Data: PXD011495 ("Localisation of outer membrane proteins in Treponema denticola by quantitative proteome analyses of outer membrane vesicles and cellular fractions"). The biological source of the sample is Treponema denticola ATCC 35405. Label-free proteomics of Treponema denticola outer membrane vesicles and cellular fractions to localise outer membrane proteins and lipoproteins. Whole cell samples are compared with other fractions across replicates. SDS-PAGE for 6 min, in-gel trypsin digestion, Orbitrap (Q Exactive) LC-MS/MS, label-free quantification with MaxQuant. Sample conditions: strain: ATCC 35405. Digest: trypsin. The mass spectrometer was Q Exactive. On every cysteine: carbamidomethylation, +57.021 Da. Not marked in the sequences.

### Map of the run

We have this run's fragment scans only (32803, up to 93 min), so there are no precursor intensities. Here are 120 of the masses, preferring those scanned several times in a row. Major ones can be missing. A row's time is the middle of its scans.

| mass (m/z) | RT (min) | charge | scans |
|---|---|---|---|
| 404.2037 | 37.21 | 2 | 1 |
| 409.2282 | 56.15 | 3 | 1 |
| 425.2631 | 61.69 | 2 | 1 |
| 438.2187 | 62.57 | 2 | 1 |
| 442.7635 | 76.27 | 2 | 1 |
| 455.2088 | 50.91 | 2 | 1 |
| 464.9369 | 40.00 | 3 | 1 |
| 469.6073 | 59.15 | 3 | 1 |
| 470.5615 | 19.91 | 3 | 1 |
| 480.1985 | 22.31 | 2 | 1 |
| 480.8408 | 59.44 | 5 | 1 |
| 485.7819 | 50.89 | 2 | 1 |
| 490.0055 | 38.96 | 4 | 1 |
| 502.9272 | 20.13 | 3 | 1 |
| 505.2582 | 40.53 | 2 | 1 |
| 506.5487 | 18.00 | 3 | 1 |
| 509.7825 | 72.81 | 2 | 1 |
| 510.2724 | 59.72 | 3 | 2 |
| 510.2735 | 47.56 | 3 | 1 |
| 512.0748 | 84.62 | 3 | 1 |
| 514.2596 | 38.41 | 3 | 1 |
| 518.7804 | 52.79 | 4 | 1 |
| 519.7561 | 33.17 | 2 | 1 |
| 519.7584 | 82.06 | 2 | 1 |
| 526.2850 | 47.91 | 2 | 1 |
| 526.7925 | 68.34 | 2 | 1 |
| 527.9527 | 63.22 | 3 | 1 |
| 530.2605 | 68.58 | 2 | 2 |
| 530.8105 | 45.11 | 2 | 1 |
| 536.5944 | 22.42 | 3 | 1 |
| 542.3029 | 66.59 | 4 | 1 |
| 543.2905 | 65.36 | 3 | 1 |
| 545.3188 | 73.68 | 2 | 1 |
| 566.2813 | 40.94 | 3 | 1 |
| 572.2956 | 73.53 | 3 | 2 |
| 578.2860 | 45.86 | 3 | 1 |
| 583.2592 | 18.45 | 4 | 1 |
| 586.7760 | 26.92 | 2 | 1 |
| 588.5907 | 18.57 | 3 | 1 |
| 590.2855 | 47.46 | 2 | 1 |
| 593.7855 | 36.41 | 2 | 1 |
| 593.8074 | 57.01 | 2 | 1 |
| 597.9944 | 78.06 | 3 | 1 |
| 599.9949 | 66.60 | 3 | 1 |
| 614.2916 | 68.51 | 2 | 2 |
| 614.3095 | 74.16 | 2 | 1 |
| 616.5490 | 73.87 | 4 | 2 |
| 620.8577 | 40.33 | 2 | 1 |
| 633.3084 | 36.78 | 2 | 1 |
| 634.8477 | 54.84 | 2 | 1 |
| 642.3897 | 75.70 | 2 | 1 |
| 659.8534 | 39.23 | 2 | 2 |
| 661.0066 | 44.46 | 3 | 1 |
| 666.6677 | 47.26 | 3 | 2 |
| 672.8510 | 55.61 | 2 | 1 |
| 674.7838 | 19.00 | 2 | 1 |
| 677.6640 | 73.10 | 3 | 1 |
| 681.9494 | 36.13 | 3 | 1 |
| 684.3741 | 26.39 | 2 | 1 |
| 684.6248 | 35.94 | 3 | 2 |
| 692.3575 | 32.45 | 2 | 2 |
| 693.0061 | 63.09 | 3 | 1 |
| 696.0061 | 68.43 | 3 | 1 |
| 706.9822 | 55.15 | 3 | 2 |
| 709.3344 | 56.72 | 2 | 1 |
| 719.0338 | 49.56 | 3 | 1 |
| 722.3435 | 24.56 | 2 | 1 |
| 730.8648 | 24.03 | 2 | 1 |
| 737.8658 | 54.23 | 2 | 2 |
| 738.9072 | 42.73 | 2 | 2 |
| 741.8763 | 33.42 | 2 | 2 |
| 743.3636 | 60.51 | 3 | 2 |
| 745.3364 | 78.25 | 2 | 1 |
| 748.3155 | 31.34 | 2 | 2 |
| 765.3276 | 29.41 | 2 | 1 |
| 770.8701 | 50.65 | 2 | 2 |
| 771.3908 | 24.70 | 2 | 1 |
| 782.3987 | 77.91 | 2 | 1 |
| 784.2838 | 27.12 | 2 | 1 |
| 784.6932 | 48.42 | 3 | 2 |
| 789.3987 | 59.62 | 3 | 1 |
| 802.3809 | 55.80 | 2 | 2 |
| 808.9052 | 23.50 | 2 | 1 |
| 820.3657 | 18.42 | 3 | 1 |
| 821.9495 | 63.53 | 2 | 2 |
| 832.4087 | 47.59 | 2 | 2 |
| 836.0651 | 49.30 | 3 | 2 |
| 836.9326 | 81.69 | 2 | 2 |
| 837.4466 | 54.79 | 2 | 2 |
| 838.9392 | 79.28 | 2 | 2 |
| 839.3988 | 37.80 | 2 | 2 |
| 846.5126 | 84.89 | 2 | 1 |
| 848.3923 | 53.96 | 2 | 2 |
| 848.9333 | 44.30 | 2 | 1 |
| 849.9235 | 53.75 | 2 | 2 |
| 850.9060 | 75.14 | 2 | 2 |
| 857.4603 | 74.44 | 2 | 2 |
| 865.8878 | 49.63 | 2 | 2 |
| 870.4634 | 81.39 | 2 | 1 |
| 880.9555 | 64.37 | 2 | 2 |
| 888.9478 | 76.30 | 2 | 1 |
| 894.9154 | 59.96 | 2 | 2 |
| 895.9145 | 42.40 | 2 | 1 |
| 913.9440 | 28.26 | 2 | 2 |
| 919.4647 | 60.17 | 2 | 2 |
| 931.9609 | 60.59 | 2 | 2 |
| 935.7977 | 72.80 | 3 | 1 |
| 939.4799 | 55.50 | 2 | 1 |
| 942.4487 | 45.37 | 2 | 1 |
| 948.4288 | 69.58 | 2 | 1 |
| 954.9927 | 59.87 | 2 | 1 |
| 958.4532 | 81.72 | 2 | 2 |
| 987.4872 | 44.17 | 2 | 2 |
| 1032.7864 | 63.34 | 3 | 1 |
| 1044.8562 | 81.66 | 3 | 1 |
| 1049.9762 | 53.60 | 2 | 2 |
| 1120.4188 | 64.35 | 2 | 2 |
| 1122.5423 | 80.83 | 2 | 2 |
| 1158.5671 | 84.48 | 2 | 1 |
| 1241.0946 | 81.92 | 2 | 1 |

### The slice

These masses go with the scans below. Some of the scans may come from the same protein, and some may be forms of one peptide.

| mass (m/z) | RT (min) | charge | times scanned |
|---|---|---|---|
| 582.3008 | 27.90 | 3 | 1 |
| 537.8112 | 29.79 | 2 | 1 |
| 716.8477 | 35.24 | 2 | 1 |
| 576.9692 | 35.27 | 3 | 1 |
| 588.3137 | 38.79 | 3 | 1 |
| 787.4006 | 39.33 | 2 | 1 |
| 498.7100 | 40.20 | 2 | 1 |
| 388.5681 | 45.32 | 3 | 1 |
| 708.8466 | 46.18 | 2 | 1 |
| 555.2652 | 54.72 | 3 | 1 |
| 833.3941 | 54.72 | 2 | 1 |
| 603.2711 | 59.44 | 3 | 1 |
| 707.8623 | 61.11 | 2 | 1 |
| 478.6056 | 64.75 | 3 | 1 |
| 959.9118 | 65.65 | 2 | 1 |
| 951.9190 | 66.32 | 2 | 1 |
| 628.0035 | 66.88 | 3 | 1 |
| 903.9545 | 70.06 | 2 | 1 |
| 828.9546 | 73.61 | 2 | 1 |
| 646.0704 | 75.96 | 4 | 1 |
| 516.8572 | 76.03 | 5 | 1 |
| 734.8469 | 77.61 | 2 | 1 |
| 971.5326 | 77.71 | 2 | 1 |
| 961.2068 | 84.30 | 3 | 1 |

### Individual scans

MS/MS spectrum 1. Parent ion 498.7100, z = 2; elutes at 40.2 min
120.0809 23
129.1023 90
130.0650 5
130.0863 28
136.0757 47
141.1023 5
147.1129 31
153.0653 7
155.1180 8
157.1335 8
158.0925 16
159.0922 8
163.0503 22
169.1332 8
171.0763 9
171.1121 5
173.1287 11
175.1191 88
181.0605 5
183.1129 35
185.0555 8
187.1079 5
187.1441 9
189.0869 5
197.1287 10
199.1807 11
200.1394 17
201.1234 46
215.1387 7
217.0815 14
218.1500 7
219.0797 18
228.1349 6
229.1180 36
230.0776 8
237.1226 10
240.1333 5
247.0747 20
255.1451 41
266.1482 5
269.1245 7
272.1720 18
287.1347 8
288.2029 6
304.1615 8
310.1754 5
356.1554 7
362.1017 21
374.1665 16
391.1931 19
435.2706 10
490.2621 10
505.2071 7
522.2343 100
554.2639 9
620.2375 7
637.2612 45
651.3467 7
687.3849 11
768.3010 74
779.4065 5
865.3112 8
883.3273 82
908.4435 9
Top candidate: IDMDMSER, near certain, 99%
Protein: Flagellar M-ring protein FliF (fliF, Q73NE0)
Assignments:
158.09 y1-NH3+
175.12 y1+
189.09 int SE-CO
201.12 a2+
217.08 int SE
219.08 int MS
229.12 b2+
247.07 int DM
287.13 y2-NH3+
304.16 y2+
362.10 int DMD
374.17 y3-NH3+
391.19 y3+
505.21 y4-NH3+
522.23 y4+
620.24 y5-NH3+
637.26 y5+
768.30 y6+
865.31 y7-H2O+
883.33 y7+

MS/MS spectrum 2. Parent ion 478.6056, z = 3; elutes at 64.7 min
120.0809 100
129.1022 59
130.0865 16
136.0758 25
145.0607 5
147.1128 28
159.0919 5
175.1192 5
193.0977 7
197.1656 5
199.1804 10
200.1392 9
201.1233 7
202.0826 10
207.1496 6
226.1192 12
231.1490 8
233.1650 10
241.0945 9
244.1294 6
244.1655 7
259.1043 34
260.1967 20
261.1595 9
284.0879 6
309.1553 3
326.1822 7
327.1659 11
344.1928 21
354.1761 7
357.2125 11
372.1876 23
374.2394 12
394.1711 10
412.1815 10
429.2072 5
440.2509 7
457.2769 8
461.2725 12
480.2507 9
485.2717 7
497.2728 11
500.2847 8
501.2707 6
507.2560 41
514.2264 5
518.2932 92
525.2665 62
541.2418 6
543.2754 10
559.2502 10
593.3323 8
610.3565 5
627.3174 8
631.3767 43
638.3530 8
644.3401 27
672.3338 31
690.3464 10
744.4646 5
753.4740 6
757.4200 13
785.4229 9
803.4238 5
Top candidate: EGDKLFLIGSNIK, near certain, 99%
Protein: TrkA domain protein (TDE_0313, Q73QY0)
Assignments:
120.08 F immonium
129.10 y1-H2O+
130.09 y1-NH3+
145.06 int GS
147.11 y1+
202.08 int SN
233.17 int LF-CO
241.09 int GSN-H2O
244.13 int DK
259.10 int GSN
260.20 y2+
261.16 int LF
284.09 b3-H2O+
357.21 y3-NH3+
372.19 int IGSN
374.24 y3+
412.18 b4-H2O+
461.27 y4+
500.28 y5-H2O+
501.27 y5-NH3+
518.29 y5+
525.27 b5-H2O+
543.28 b5+
631.38 y6+
672.33 b6-H2O+
690.35 b6+
744.46 y7+
785.42 b7-H2O+
803.42 b7+

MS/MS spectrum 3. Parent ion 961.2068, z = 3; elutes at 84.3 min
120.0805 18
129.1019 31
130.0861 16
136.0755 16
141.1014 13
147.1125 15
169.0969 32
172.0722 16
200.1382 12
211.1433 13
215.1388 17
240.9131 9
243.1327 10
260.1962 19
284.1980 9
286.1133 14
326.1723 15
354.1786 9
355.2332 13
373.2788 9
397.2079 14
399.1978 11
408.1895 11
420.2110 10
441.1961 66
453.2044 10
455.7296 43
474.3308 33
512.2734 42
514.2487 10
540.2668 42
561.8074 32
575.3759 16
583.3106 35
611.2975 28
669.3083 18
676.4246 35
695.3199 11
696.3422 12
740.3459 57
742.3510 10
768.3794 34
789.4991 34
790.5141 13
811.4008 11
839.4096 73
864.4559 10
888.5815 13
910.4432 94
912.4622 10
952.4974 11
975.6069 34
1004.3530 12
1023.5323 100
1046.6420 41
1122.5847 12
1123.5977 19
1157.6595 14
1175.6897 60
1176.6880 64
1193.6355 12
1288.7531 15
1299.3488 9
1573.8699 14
Top candidate: APLDDVEVAIVAIGNNIEASVLTTTLLK via the M+2 peak, near certain, 99%
Protein: TrkA domain protein (TDE_0313, Q73QY0)
Assignments:
129.10 y1-H2O+
130.09 y1-NH3+
141.10 a2+
147.11 y1+
169.10 b2+
172.07 int GN
211.14 int PL
215.14 int LT
243.13 int IE
260.20 y2+
284.20 int VAI
286.11 int GNN
326.17 int PLD
355.23 int AIVA
373.28 y3+
397.21 b4+
399.20 int IGNN
441.20 int PLDD
474.33 y4+
540.27 int PLDDV
575.38 y5+
583.31 a6+
611.30 b6+
669.31 int PLDDVE
676.42 y6+
740.35 b7+
789.50 y7+
839.41 b8+
888.58 y8+
910.44 b9+
975.61 y9+
1023.53 b10+
1046.64 y10+
1122.58 b11+
1123.60 b11+ isotope
1157.66 y11-H2O+
1175.69 y11+
1176.69 y11+ isotope
1193.64 b12+
1288.75 y12+
1573.87 y15+

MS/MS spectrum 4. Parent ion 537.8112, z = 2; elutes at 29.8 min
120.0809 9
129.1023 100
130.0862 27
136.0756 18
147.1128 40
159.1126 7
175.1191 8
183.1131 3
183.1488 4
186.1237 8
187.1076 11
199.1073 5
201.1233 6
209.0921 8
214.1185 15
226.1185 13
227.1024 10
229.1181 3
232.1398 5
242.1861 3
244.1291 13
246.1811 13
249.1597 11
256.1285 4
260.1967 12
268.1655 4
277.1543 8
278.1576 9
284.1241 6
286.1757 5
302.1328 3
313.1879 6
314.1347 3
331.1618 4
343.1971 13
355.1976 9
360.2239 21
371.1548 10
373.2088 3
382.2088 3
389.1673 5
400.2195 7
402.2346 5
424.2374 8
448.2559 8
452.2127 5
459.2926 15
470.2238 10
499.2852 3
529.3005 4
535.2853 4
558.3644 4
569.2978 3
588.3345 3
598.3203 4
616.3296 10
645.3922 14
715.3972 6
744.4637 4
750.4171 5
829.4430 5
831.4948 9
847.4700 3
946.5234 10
Top candidate: KDSVSVVNVK, near certain, 99%
Protein: Flagellar M-ring protein FliF (fliF, Q73NE0)
Assignments:
129.10 y1-H2O+
130.09 y1-NH3+
147.11 y1+
226.12 b2-H2O+
227.10 b2-NH3+
244.13 b2+
246.18 y2+
268.17 int VSV-H2O
284.12 int DSV-H2O
286.18 int VSV
302.13 int DSV
313.19 int VVN
314.13 b3-NH3+
331.16 b3+
343.20 y3-NH3+
360.22 y3+
373.21 int SVSV
389.17 int DSVS
400.22 int SVVN
459.29 y4+
529.30 precursor-NH3++
558.36 y5+
588.33 a6+
598.32 b6-H2O+
616.33 b6+
645.39 y6+
715.40 b7+
744.46 y7+
829.44 b8+
831.49 y8+
946.52 y9+
Another precursor seems to contribute: LDPSKSPGFK, 2+, precursor 538.29. Ions: b2+ 229.12, y4+ 448.26, y5+ 535.29, y7+ 750.42, y8+ 847.47

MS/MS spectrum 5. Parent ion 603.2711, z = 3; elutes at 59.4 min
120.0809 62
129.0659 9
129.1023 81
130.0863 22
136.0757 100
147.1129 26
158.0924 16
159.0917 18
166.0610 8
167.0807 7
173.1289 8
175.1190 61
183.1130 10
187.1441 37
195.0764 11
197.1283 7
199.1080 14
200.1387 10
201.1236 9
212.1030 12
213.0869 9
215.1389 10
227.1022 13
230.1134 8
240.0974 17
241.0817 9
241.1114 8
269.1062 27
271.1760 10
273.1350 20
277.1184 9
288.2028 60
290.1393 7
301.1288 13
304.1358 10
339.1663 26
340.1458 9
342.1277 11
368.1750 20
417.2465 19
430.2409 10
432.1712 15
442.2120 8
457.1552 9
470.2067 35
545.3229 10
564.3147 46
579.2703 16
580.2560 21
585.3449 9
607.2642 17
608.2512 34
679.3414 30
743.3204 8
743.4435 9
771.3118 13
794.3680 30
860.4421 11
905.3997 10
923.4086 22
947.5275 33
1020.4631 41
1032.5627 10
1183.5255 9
Top candidate: QEVMHYPEDDFELR, near certain, 99%
Protein: TrkA domain protein (TDE_0313, Q73QY0)
Assignments:
120.08 F immonium
136.08 Y immonium
158.09 y1-NH3+
175.12 y1+
199.11 int PE-CO
227.10 int PE
230.11 a2+
240.10 b2-H2O+
241.08 b2-NH3+
241.11 int MH-CO
269.11 int MH
271.18 y2-NH3+
273.14 int HY-CO
277.12 int FE
288.20 y2+
301.13 int HY
304.14 b5-H2O++
339.17 b3-H2O+
342.13 int PED
368.18 int VMH
417.25 y3+
432.17 int MHY
457.16 int PEDD
470.21 b4-H2O+
564.31 y4+
607.26 b5-H2O+
608.25 b5-NH3+
679.34 y5+
771.31 b6-NH3+
794.37 y6+
905.40 y7-H2O+
923.41 y7+
1020.46 y8+
1183.53 y9+

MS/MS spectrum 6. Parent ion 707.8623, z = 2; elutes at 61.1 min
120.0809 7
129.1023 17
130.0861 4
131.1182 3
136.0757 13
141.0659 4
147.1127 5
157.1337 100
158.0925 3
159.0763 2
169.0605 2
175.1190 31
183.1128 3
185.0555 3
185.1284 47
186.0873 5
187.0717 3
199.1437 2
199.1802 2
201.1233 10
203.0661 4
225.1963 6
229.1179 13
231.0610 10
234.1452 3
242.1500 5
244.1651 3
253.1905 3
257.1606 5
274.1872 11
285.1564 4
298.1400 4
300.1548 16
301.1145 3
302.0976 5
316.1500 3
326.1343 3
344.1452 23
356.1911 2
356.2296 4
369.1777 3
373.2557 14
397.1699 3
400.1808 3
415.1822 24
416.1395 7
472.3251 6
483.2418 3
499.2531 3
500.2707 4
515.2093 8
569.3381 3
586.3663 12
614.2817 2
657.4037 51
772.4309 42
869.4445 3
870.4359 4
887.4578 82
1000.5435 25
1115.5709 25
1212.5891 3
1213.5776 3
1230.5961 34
Top candidate: ALDDIDDANVVVR, near certain, 99%
Protein: Flagellar M-ring protein FliF (fliF, Q73NE0)
Assignments:
157.13 a2+
158.09 y1-NH3+
159.08 int DA-CO
175.12 y1+
185.13 b2+
186.09 int AN
187.07 int DA
199.14 int VV
201.12 int LD-CO
203.07 int DD-CO
229.12 int LD
231.06 int DD
257.16 y2-NH3+
274.19 y2+
285.16 int ANV
300.15 b3+
301.11 int DAN
302.10 int DDA
344.15 int LDD
356.23 y3-NH3+
373.26 y3+
397.17 b4-H2O+
400.18 int DANV
415.18 b4+
416.14 int DDAN
472.33 y4+
569.34 y5-NH3+
586.37 y5+
657.40 y6+
772.43 y7+
869.44 y8-H2O+
870.44 y8-NH3+
887.46 y8+
1000.54 y9+
1115.57 y10+
1212.59 y11-H2O+
1213.58 y11-NH3+
1230.60 y11+

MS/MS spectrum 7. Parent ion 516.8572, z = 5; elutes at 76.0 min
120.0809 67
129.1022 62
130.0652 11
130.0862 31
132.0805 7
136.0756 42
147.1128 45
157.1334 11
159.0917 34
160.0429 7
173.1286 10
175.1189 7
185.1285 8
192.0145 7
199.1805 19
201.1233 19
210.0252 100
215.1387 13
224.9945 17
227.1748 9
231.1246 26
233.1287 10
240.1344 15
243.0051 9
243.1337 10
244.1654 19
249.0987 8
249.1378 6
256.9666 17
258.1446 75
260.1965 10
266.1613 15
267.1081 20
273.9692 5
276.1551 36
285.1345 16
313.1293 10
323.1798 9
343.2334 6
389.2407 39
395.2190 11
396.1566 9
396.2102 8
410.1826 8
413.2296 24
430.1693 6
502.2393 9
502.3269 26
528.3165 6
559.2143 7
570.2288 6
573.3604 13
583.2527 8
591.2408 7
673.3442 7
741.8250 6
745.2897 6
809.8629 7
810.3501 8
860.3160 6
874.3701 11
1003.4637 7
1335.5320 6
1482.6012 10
Top candidate: KHFPYSQDWYEHEFIALIEK, near certain, 99%
Protein: Uncharacterized protein (TDE_1483, Q73MM5)
Assignments:
120.08 F immonium
129.10 y1-H2O+
130.09 y1-NH3+
136.08 Y immonium
147.11 y1+
157.13 int IA-CO
159.09 W immonium
185.13 int IA
199.18 int LI-CO
215.14 int IE-CO
227.17 int LI
243.13 int IE
249.10 int EH-H2O
249.14 b2-NH3+
258.14 y2-H2O+
266.16 b2+
267.11 int EH
276.16 y2+
285.13 int HF
389.24 y3+
395.22 b3-H2O+
413.23 b3+
430.17 int QDW
502.24 b8++
502.33 y4+
559.21 int YEHE
573.36 y5+
583.25 b13+++
591.24 int PYSQD
673.34 b5+
809.86 b12++
874.37 b13++
1003.46 b8+

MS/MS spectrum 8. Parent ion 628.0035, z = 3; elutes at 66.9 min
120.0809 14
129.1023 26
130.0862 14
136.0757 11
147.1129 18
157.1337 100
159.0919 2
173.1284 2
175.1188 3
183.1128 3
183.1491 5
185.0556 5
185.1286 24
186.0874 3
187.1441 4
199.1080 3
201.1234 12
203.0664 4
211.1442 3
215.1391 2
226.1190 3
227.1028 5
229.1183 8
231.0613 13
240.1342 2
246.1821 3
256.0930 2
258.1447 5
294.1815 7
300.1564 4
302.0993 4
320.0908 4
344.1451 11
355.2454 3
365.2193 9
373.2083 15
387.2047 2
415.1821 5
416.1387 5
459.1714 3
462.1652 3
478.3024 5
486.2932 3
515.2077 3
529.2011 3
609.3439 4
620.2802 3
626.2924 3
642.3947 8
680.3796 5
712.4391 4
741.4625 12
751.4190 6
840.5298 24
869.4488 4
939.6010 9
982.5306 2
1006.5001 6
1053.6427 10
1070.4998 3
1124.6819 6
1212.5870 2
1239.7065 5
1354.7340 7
Relative to scan 6, this peptide measures about 467.28 Da heavier. Recurring here: scan 6's b2+, b3+ and b4+. Moved by the same mass: scan 6's y1+ to 642.39 (y5+ here), y2+ to 741.46 (y6+ here), y3+ to 840.53 (y7+ here), y4+ to 939.60 (y8+ here), y5+ to 1053.64 (y9+ here).
Top candidate: ALDDIDDANVVVRIPEK, near certain, 99%
Protein: Flagellar M-ring protein FliF (fliF, Q73NE0)
Assignments:
129.10 y1-H2O+
130.09 y1-NH3+
147.11 y1+
157.13 a2+
183.15 int IP-CO
185.13 b2+
186.09 int AN
199.11 int PE-CO
201.12 int LD-CO
203.07 int DD-CO
211.14 int IP
227.10 int PE
229.12 int LD
231.06 int DD
258.14 y2-H2O+
300.16 b3+
302.10 int DDA
344.15 int LDD
355.25 int VVR
373.21 y3+
415.18 b4+
416.14 int DDAN
459.17 int DDID
486.29 y4+
642.39 y5+
741.46 y6+
840.53 y7+
939.60 y8+
1053.64 y9+
1124.68 y10+
1239.71 y11+
1354.73 y12+

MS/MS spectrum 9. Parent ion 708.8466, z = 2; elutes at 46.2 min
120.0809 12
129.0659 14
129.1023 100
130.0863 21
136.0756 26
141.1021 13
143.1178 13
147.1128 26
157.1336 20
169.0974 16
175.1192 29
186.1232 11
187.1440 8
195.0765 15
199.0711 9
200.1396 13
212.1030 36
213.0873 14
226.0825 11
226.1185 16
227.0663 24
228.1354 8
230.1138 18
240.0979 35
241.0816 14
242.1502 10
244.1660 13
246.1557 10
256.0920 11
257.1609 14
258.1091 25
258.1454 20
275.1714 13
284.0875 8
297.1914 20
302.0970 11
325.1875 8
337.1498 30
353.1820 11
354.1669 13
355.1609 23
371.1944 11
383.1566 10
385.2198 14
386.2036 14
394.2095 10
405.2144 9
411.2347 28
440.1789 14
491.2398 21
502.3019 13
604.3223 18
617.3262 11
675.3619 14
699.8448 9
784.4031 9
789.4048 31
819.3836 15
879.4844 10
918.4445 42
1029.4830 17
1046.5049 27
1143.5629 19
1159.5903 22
Top candidate: QELQENAINMAR, near certain, 99%
Protein: Flagellar M-ring protein FliF (fliF, Q73NE0)
Assignments:
175.12 y1+
230.11 a2+
240.10 b2-H2O+
241.08 b2-NH3+
246.16 y2+
258.11 b2+
353.18 b3-H2O+
354.17 b3-NH3+
371.19 b3+
491.24 y4+
604.32 y5+
675.36 y6+
699.84 precursor-H2O++
789.40 y7+
918.44 y8+
1029.48 y9-NH3+
1046.50 y9+
1159.59 y10+

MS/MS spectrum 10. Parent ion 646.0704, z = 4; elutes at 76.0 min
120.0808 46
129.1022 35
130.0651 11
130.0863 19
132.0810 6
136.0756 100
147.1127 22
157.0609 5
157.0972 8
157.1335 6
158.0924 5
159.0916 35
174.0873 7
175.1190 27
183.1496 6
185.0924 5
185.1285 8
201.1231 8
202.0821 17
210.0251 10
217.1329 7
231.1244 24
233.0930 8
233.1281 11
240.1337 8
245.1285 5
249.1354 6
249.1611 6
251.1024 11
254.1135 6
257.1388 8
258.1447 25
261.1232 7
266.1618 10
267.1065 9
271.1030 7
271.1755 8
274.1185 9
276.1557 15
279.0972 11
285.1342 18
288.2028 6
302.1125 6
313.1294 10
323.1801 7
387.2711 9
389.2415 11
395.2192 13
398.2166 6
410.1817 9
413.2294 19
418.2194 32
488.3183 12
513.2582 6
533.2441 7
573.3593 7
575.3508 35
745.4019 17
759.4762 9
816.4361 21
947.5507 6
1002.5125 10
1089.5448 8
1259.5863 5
Top candidate: KHFPYSQDWYEHEFIALIEK via the M+1 peak, very likely, 90%
Protein: Uncharacterized protein (TDE_1483, Q73MM5)
Assignments:
120.08 F immonium
129.10 y1-H2O+
130.09 y1-NH3+
136.08 Y immonium
147.11 y1+
159.09 W immonium
249.14 b2-NH3+
258.14 y2-H2O+
266.16 b2+
276.16 y2+
389.24 y3+
395.22 b3-H2O+
413.23 b3+
573.36 y5+

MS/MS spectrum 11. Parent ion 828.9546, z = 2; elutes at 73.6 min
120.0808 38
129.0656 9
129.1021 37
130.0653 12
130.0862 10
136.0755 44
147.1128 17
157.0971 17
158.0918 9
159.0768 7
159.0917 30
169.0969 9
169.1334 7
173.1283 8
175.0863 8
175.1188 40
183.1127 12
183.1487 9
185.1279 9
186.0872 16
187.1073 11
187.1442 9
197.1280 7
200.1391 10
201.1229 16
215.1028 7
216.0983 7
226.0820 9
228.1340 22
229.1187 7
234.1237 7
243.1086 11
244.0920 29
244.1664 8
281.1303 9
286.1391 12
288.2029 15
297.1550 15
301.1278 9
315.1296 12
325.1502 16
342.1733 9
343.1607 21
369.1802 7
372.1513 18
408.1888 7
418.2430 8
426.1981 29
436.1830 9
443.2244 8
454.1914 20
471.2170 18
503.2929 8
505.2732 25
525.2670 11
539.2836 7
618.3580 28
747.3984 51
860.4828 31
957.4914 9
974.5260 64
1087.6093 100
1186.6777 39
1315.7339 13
Top candidate: VGANEVLNIEISAATR, very likely, 90%
Protein: TrkA domain protein (TDE_0313, Q73QY0)
Assignments:
129.07 int GA
129.10 a2+
157.10 b2+
158.09 y1-NH3+
159.08 int SA
173.13 int IS-CO
175.12 y1+
183.11 int IS-H2O
186.09 int AN
200.14 a3+
201.12 int IS
216.10 int NE-CO
226.08 int NE-H2O
228.13 b3+
229.12 int EV
243.11 int GAN
244.09 int NE
315.13 int ANE
325.15 b4-NH3+
342.17 b4+
343.16 int NEV
372.15 int GANE
418.24 y4+
443.22 a5+
454.19 b5-NH3+
471.22 b5+
505.27 y5+
618.36 y6+
747.40 y7+
860.48 y8+
957.49 y9-NH3+
974.53 y9+
1087.61 y10+
1186.68 y11+

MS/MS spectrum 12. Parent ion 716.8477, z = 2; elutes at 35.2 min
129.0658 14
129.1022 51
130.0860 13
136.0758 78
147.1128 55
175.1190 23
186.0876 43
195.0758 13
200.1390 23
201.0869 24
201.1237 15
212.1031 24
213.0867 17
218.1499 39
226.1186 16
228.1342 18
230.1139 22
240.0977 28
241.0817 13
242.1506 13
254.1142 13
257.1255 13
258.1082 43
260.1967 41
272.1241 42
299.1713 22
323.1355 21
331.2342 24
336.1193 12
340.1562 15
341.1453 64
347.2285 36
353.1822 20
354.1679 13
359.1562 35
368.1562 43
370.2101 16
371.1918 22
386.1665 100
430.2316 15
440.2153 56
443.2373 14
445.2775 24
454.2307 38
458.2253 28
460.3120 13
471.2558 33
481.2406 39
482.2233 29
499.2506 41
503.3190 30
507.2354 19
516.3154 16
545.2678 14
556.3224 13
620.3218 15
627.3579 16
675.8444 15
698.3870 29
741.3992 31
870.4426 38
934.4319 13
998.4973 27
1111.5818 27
Relative to scan 9, this peptide measures about 16.00 Da heavier. Shared peaks include scan 9's b2+, b3+ and y1+. Shifted by that mass: scan 9's y4+ to 507.24, y5+ to 620.32, y8+ to 934.43.
Top candidate: QELQENAINM[+15.9949]AR, near certain, 99%
Protein: Flagellar M-ring protein FliF (fliF, Q73NE0)
Assignments:
175.12 y1+
230.11 a2+
240.10 b2-H2O+
241.08 b2-NH3+
258.11 b2+
353.18 b3-H2O+
354.17 b3-NH3+
371.19 b3+
443.24 y4-CH4SO+
471.26 a4+
481.24 b4-H2O+
482.22 b4-NH3+
499.25 b4+
507.24 y4+
556.32 y5-CH4SO+
620.32 y5+
627.36 y6-CH4SO+
741.40 y7-CH4SO+
870.44 y8-CH4SO+
934.43 y8+
998.50 y9-CH4SO+
1111.58 y10-CH4SO+

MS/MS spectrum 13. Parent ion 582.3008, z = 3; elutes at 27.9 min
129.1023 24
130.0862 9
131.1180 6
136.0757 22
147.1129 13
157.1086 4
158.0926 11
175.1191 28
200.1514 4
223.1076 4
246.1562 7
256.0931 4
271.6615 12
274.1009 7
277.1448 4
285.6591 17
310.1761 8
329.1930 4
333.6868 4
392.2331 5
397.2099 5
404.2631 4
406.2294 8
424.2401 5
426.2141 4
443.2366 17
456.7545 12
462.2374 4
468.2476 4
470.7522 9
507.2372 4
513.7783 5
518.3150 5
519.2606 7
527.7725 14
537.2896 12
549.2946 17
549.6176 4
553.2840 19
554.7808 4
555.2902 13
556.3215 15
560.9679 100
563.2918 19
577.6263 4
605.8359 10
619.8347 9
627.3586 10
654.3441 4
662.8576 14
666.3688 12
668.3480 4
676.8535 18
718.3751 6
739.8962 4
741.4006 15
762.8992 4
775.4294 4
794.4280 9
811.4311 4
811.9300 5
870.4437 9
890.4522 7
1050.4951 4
Top candidate: RRQELQENAINM[+15.9949]AR, near certain, 99%
Protein: Flagellar M-ring protein FliF (fliF, Q73NE0)
Assignments:
157.11 b2++
158.09 y1-NH3+
175.12 y1+
246.16 y2+
277.14 b4-NH3++
285.66 b4++
329.19 y3-CH4SO+
333.69 b5-NH3++
406.23 b6++
424.24 b3-NH3+
443.24 y4-CH4SO+
462.24 b7-NH3++
470.75 b7++
507.24 y4+
519.26 b8-NH3++
527.77 b8++
553.28 b4-NH3+
554.78 b9-NH3++
556.32 y5-CH4SO+
560.97 precursor-CH4SO+++
563.29 b9++
619.83 b10++
627.36 y6-CH4SO+
666.37 b5-NH3+
668.35 b11-NH3++
676.85 b11++
741.40 y7-CH4SO+
794.43 b6-NH3+
870.44 y8-CH4SO+
Another precursor seems to contribute: LCDELETRK, 2+, precursor 582.29. Ions: y1+ 147.11, y3+ 404.26, y6+ 775.43, y7+ 890.45, y8+ 1050.50

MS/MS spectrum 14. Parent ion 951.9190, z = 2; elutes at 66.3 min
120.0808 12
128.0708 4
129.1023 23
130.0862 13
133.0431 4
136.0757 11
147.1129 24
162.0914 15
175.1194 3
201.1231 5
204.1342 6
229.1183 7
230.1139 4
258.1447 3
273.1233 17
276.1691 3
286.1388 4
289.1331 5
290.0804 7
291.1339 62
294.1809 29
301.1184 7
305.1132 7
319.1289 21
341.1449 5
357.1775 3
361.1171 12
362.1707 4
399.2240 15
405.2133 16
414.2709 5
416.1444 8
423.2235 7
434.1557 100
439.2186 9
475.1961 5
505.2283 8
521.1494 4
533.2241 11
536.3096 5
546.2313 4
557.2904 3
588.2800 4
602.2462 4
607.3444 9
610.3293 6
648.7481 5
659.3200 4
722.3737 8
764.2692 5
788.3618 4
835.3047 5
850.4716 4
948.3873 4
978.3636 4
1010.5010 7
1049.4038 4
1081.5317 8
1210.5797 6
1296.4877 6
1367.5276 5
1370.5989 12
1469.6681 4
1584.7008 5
Top candidate: [+26.0157]-EYDVCEACKDAIEFK, very likely, 85% or something else, long shot, 15%
Protein: Uncharacterized protein (TDE_1483, Q73MM5)
Assignments:
120.08 F immonium
128.07 a1+
129.10 y1-H2O+
130.09 y1-NH3+
133.04 C(cam) immonium
136.08 Y immonium
147.11 y1+
276.17 y2-H2O+
289.13 int CK
290.08 int CE
291.13 a2+
294.18 y2+
301.12 b2-H2O+
319.13 b2+
361.12 int CEA
405.21 y3-H2O+
416.14 b3-H2O+
423.22 y3+
434.16 b3+
475.20 int ACKD
505.23 a4+
521.15 int CEAC
533.22 b4+
536.31 y4+
607.34 y5+
648.75 b10++
722.37 y6+
850.47 y7+
1010.50 y8+
1081.53 y9+
1210.58 y10+
1296.49 b10+
1367.53 b11+
1370.60 y11+
1469.67 y12+
1584.70 y13+

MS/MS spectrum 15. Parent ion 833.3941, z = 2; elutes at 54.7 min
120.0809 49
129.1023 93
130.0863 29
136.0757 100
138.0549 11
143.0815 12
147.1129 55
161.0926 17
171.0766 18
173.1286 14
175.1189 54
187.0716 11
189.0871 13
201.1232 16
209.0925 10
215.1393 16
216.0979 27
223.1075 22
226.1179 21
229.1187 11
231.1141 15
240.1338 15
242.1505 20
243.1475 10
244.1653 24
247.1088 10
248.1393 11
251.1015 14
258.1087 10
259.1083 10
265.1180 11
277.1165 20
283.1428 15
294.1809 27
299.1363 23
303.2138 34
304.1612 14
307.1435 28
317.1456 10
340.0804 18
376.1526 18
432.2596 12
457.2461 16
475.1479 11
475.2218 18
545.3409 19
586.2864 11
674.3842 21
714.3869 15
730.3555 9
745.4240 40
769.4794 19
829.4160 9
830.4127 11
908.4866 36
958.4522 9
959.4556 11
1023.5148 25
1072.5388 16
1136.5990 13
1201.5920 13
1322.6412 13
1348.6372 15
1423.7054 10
Top candidate: TSQFELEDKEYFK via the M+2 peak, very likely, 90%
Protein: Flagellar M-ring protein FliF (fliF, Q73NE0)
Assignments:
120.08 F immonium
129.10 y1-H2O+
130.09 y1-NH3+
136.08 Y immonium
147.11 y1+
161.09 a2+
171.08 b2-H2O+
189.09 b2+
294.18 y2+
299.14 b3-H2O+
317.15 b3+
457.25 y3+
586.29 y4+
714.39 y5+
829.42 y6+
830.41 y6+ isotope
958.45 y7+
959.46 y7+ isotope

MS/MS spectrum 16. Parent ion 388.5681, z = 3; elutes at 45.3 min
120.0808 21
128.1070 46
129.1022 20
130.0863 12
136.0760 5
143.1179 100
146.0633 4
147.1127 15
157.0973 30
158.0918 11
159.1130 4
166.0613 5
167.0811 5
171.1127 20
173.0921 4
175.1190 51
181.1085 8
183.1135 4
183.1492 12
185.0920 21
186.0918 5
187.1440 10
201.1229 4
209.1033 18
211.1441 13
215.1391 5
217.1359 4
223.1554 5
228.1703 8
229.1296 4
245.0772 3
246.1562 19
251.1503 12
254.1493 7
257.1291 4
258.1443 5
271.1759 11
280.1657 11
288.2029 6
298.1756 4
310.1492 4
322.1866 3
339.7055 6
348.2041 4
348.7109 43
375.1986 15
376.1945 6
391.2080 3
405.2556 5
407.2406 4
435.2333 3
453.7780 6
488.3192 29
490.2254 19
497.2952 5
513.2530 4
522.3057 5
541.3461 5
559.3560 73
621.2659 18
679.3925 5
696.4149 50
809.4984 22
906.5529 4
Top candidate: AVSPLHATVLR, near certain, 99%
Protein: TrkA domain protein (TDE_0313, Q73QY0)
Assignments:
143.12 a2+
157.10 int SP-CO
158.09 y1-NH3+
167.08 int SP-H2O
171.11 b2+
173.09 int AT
175.12 y1+
181.11 int HA-CO
183.11 int TV-H2O
183.15 int PL-CO
185.09 int SP
201.12 int TV
209.10 int HA
211.14 int PL
223.16 int LH-CO
251.15 int LH
258.14 b3+
271.18 y2-NH3+
280.17 int SPL-H2O
288.20 y2+
298.18 int SPL
310.15 int HAT
322.19 int LHA
339.71 y6-H2O++
348.20 int PLH
348.71 y6++
405.26 y7++
435.23 int SPLH
453.78 y8++
488.32 y4+
497.30 y9++
541.35 y5-H2O+
559.36 y5+
679.39 y6-NH3+
696.41 y6+
809.50 y7+
906.55 y8+

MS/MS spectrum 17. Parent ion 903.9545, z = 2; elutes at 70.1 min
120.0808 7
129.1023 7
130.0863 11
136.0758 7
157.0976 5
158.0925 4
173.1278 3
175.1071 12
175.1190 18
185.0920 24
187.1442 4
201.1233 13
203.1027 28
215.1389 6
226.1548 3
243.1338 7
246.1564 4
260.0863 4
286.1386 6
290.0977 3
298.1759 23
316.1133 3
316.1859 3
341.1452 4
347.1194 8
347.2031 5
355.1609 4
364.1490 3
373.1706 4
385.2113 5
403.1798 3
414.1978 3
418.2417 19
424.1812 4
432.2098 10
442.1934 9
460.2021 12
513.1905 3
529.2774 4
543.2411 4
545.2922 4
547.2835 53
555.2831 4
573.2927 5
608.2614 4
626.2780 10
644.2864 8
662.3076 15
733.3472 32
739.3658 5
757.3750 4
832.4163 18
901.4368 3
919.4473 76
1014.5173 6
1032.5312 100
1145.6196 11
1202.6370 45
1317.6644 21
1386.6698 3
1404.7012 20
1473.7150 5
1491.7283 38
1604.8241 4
Top candidate: TTISSDGIISVADEATAR, near certain, 99%
Protein: Flagellar M-ring protein FliF (fliF, Q73NE0)
Assignments:
158.09 y1-NH3+
173.13 int IS-CO
175.11 a2+
175.12 y1+
185.09 b2-H2O+
187.14 int TI-CO
201.12 int IS
203.10 b2+
215.14 int TI
246.16 y2+
260.09 int SDG
286.14 int DGI
290.10 int SSD
298.18 b3-H2O+
316.11 int ADE
316.19 b3+
347.12 int SSDG
347.20 y3+
373.17 int SDGI
385.21 b4-H2O+
403.18 int ISSD
418.24 y4+
529.28 y5-H2O+
547.28 y5+
644.29 b7-H2O+
733.35 y7+
757.38 b8-H2O+
832.42 y8+
901.44 y9-H2O+
919.45 y9+
1014.52 y10-H2O+
1032.53 y10+
1202.64 y12+
1317.66 y13+
1404.70 y14+
1473.72 y15-H2O+
1491.73 y15+
1604.82 y16+

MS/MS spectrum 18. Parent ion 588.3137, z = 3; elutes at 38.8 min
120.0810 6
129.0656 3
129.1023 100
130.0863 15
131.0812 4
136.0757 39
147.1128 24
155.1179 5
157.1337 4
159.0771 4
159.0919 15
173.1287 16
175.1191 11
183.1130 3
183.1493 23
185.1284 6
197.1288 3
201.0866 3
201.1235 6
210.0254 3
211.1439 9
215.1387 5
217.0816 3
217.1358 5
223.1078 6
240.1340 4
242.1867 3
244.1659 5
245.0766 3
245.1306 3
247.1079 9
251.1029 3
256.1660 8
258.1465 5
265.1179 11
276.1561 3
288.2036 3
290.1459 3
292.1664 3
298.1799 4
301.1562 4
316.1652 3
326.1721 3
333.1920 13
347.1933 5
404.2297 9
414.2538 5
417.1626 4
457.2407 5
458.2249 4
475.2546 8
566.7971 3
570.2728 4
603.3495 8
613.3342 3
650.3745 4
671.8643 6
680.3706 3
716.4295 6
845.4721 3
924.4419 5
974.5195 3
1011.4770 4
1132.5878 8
Top candidate: EYKPLSAEEIKQAEK, near certain, 99%
Protein: Flagellar M-ring protein FliF (fliF, Q73NE0)
Assignments:
129.10 y1-H2O+
130.09 y1-NH3+
136.08 Y immonium
147.11 y1+
258.15 y2-H2O+
265.12 a2+
276.16 y2+
347.19 y3+
417.16 int SAEE
457.24 y4-H2O+
458.22 y4-NH3+
475.25 y4+
566.80 y10++
603.35 y5+
613.33 b5-H2O+
671.86 y12++
716.43 y6+
845.47 y7+
974.52 y8+
1132.59 y10+

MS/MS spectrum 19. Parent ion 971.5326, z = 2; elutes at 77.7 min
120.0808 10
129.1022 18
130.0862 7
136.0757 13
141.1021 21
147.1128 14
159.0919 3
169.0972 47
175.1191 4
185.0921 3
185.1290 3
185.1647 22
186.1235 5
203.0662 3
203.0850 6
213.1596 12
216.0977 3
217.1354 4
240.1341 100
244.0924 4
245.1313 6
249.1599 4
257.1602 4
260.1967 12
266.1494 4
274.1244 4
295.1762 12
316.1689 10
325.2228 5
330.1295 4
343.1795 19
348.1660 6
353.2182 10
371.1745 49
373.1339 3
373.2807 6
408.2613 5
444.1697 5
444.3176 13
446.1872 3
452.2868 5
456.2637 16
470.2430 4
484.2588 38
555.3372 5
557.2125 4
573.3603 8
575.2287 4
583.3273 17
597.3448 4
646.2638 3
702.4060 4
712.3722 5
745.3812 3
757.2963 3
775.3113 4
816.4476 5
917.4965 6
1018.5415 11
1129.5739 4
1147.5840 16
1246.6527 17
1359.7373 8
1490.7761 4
Top candidate: IVPAAMLVETTNEEALLK, near certain, 99%
Protein: TrkA domain protein (TDE_0313, Q73QY0)
Assignments:
129.10 y1-H2O+
130.09 y1-NH3+
147.11 y1+
185.16 a2+
213.16 b2+
240.13 int PAA
260.20 y2+
274.12 int AAM
316.17 int AML
330.13 int EEA
371.17 int PAAM
373.13 int NEE
373.28 y3+
444.17 int NEEA
444.32 y4+
446.19 int ETTN
452.29 b5+
484.26 int PAAML
573.36 y5+
583.33 b6+
702.41 y6+
816.45 y7+
917.50 y8+
1018.54 y9+
1129.57 y10-H2O+
1147.58 y10+
1246.65 y11+
1359.74 y12+
1490.78 y13+

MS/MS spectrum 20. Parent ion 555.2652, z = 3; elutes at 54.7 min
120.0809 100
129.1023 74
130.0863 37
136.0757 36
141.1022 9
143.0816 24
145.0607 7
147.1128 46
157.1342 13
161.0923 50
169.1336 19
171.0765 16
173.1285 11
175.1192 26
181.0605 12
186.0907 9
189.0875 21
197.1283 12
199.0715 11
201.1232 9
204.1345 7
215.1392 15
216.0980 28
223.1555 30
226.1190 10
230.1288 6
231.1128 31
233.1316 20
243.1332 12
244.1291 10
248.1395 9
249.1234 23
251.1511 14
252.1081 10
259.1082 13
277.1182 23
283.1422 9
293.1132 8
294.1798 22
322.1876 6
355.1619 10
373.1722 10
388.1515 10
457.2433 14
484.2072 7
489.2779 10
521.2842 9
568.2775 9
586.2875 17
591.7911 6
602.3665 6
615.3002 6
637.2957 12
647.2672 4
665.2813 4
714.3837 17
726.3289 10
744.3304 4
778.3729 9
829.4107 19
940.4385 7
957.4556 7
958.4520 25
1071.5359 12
Top candidate: TSQFELEDKEYFK, near certain, 99%
Protein: Flagellar M-ring protein FliF (fliF, Q73NE0)
Assignments:
120.08 F immonium
129.10 y1-H2O+
130.09 y1-NH3+
136.08 Y immonium
147.11 y1+
161.09 a2+
171.08 b2-H2O+
189.09 b2+
215.14 int EL-CO
216.10 int SQ
243.13 int EL
244.13 int DK
249.12 int FE-CO
259.11 int FE-H2O
277.12 int FE
293.11 int EY
294.18 y2+
355.16 int EDK-H2O
373.17 int EDK
457.24 y3+
568.28 y4-H2O+
586.29 y4+
591.79 y9-H2O++
714.38 y5+
829.41 y6+
940.44 y7-H2O+
958.45 y7+
1071.54 y8+

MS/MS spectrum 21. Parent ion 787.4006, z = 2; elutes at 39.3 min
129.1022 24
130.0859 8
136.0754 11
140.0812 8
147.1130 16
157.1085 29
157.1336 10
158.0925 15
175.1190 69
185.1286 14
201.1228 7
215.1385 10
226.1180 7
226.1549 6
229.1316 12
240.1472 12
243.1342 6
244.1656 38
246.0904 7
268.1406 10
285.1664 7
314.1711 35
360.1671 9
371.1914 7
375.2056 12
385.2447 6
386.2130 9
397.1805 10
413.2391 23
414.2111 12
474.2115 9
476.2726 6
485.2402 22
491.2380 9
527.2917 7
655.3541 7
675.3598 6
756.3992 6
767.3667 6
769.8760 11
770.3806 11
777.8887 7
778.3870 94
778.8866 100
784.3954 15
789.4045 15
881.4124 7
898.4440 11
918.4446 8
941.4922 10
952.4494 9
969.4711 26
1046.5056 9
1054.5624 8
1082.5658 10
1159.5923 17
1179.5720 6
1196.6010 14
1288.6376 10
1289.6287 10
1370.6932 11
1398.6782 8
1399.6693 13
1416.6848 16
Top candidate: RQELQENAINMAR via the M+1 peak, near certain, 99%
Protein: Flagellar M-ring protein FliF (fliF, Q73NE0)
Assignments:
157.11 y1-H2O+
157.13 int AI-CO
158.09 y1-NH3+
175.12 y1+
185.13 int AI
215.14 int EL-CO
229.13 y2-NH3+
243.13 int EL
246.09 int NM
268.14 b2-NH3+
285.17 b2+
360.17 y3-NH3+
371.19 int QEL
386.21 a3+
397.18 b3-NH3+
414.21 b3+
474.21 y4-NH3+
485.24 b8++
491.24 y4+
527.29 b4+
655.35 b5+
675.36 y6+
756.40 a6+
767.37 b6-NH3+
777.89 precursor-H2O++
778.39 precursor-NH3++
778.89 precursor-NH3++ isotope
784.40 b6+
789.40 y7+
881.41 b7-NH3+
898.44 b7+
918.44 y8+
952.45 b8-NH3+
969.47 b8+
1046.51 y9+
1054.56 a9+
1082.57 b9+
1159.59 y10+
1179.57 b10-NH3+
1196.60 b10+
1288.64 y11+
1370.69 a12+
1398.68 b12+
1399.67 y12-NH3+
1416.68 y12+

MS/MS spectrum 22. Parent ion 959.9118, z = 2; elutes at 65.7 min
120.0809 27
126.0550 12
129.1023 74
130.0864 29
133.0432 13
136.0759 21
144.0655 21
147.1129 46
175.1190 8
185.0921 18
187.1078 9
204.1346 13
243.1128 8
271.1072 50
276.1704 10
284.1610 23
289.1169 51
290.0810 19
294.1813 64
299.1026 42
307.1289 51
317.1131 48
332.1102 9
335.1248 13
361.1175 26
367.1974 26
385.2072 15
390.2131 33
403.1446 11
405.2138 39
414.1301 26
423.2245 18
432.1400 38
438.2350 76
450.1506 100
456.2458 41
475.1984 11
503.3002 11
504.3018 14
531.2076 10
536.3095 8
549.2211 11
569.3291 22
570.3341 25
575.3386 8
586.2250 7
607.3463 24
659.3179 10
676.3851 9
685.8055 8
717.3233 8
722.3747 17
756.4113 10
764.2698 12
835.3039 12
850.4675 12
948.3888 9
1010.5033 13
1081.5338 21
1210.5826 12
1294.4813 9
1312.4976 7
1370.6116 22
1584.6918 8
Relative to scan 14, this peptide measures about 15.99 Da heavier. Shared peaks include that scan's y5+, y6+, y7+, y8+, y9+, y10+, y11+ and y13+. Moved by the same mass: scan 14's b3+ to 450.15, b4+ to 549.22, b10+ to 1312.50.
Top candidate: [+42.0106]-EYDVCEACKDAIEFK, toss-up, 60% or something else, toss-up, 40%
Protein: Uncharacterized protein (TDE_1483, Q73MM5), if the peptide is right
Assignments:
120.08 F immonium
129.10 y1-H2O+
130.09 y1-NH3+
133.04 C(cam) immonium
136.08 Y immonium
144.07 a1+
147.11 y1+
276.17 y2-H2O+
290.08 int CE
294.18 y2+
307.13 a2+
317.11 b2-H2O+
335.12 b2+
361.12 int CEA
405.21 y3-H2O+
423.22 y3+
432.14 b3-H2O+
450.15 b3+
475.20 int ACKD
531.21 b4-H2O+
536.31 y4+
549.22 b4+
607.35 y5+
685.81 y11++
722.37 y6+
850.47 y7+
1010.50 y8+
1081.53 y9+
1210.58 y10+
1294.48 b10-H2O+
1312.50 b10+
1370.61 y11+
1584.69 y13+

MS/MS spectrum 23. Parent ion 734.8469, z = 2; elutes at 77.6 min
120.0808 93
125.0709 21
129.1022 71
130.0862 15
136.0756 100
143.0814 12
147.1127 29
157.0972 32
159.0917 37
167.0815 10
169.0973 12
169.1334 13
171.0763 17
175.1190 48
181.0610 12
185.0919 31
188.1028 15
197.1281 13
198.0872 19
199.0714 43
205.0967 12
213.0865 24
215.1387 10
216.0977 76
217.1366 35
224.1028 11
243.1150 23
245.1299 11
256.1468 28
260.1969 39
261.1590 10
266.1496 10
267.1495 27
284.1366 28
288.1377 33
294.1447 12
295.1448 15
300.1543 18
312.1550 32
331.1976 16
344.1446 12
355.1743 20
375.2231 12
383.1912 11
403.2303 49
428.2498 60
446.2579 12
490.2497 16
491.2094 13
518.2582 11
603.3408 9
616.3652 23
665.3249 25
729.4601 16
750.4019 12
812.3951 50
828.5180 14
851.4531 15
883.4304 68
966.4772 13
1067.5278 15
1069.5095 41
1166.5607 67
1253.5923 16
Top candidate: NTSPWAFFDVER, near certain, 99%
Protein: Flagellar M-ring protein FliF (fliF, Q73NE0)
Assignments:
120.08 F immonium
159.09 W immonium
175.12 y1+
188.10 a2+
198.09 b2-H2O+
199.07 b2-NH3+
216.10 b2+
344.14 int DVE
355.17 int PWA
403.23 y3+
518.26 y4+
665.32 y5+
812.40 y6+
883.43 y7+
1069.51 y8+
1166.56 y9+
1253.59 y10+
Another precursor seems to contribute: GVMLTNTFLDDIK, 2+, precursor 733.88. Ions: y1+ 147.11, b2+ 157.10, y2+ 260.20, b3+ 288.14, y3+ 375.22, y4+ 490.25, y6+ 750.40, y7+ 851.45

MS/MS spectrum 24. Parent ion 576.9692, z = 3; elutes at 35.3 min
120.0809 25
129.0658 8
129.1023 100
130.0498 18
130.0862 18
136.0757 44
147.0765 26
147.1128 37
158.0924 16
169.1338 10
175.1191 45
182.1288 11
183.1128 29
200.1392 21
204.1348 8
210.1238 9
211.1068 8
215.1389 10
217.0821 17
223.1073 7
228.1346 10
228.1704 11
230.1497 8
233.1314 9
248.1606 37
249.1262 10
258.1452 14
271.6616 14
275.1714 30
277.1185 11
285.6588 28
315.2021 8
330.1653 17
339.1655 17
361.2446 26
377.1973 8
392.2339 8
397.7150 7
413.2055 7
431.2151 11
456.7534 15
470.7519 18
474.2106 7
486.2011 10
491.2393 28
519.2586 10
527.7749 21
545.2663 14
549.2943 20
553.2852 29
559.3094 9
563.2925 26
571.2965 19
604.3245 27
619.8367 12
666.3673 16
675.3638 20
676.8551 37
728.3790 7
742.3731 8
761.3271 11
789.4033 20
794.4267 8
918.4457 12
Against scan 13, this peptide measures about 15.99 Da lighter. The peaks in common include that scan's b4++, b7++, b8++, b9++, b10++, b11++ and y1+. Shifted by that mass: scan 13's y4+ to 491.24.
Top candidate: RRQELQENAINMAR, near certain, 99%
Protein: Flagellar M-ring protein FliF (fliF, Q73NE0)
Assignments:
158.09 y1-NH3+
175.12 y1+
285.66 b4++
377.20 y3+
397.72 b6-NH3++
470.75 b7++
474.21 y4-NH3+
491.24 y4+
519.26 b8-NH3++
527.77 b8++
553.29 b4-NH3+
563.29 b9++
571.30 precursor-NH3+++
604.32 y5+
619.84 b10++
666.37 b5-NH3+
675.36 y6+
676.86 b11++
742.37 b12++
789.40 y7+
794.43 b6-NH3+
918.45 y8+

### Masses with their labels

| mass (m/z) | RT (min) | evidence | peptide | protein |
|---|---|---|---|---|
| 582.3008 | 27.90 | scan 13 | RRQELQENAINM[+15.9949]AR | fliF |
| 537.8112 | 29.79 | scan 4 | KDSVSVVNVK | fliF |
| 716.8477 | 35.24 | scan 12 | QELQENAINM[+15.9949]AR | fliF |
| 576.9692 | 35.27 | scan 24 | RRQELQENAINMAR | fliF |
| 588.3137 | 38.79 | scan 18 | EYKPLSAEEIKQAEK | fliF |
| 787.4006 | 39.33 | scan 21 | RQELQENAINMAR via the M+1 peak | fliF |
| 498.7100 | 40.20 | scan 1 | IDMDMSER | fliF |
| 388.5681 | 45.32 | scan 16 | AVSPLHATVLR | TrkA domain protein (Q73QY0) |
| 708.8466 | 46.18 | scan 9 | QELQENAINMAR | fliF |
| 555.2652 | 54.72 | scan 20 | TSQFELEDKEYFK | fliF |
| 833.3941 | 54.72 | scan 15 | TSQFELEDKEYFK via the M+2 peak | fliF |
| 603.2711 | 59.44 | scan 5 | QEVMHYPEDDFELR | TrkA domain protein (Q73QY0) |
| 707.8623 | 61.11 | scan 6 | ALDDIDDANVVVR | fliF |
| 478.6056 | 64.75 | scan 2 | EGDKLFLIGSNIK | TrkA domain protein (Q73QY0) |
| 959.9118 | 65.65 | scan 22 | [+42.0106]-EYDVCEACKDAIEFK (uncertain) | Uncharacterized protein (Q73MM5), if the peptide is right |
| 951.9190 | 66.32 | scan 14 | [+26.0157]-EYDVCEACKDAIEFK | Uncharacterized protein (Q73MM5) |
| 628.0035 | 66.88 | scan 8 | ALDDIDDANVVVRIPEK | fliF |
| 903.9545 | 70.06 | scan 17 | TTISSDGIISVADEATAR | fliF |
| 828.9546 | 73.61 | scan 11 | VGANEVLNIEISAATR | TrkA domain protein (Q73QY0) |
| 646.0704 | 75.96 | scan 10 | KHFPYSQDWYEHEFIALIEK via the M+1 peak | Uncharacterized protein (Q73MM5) |
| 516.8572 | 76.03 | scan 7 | KHFPYSQDWYEHEFIALIEK | Uncharacterized protein (Q73MM5) |
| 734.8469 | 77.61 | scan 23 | NTSPWAFFDVER | fliF |
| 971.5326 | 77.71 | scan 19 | IVPAAMLVETTNEEALLK | TrkA domain protein (Q73QY0) |
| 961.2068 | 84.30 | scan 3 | APLDDVEVAIVAIGNNIEASVLTTTLLK via the M+2 peak | TrkA domain protein (Q73QY0) |

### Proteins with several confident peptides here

- Scans 1, 4, 6, 8, 9, 12, 13, 15, 17, 18, 20, 21, 23 and 24: 11 peptides of Flagellar M-ring protein FliF (fliF, Q73NE0). These scans cover residues 78-95, 110-121, 147-163, 276-283, 412-426, 439-448, 452-464 and 537-550 of its 567 residues.
- Scans 2, 3, 5, 11, 16 and 19: 6 peptides of TrkA domain protein (TDE_0313, Q73QY0). These scans cover residues 46-91, 102-112, 114-129 and 197-223 of its 230 residues.
- Scans 7, 10 and 14: 2 peptides of Uncharacterized protein (TDE_1483, Q73MM5). These scans cover residues 27-41 and 48-67 of its 74 residues. Scan 22 may belong here too.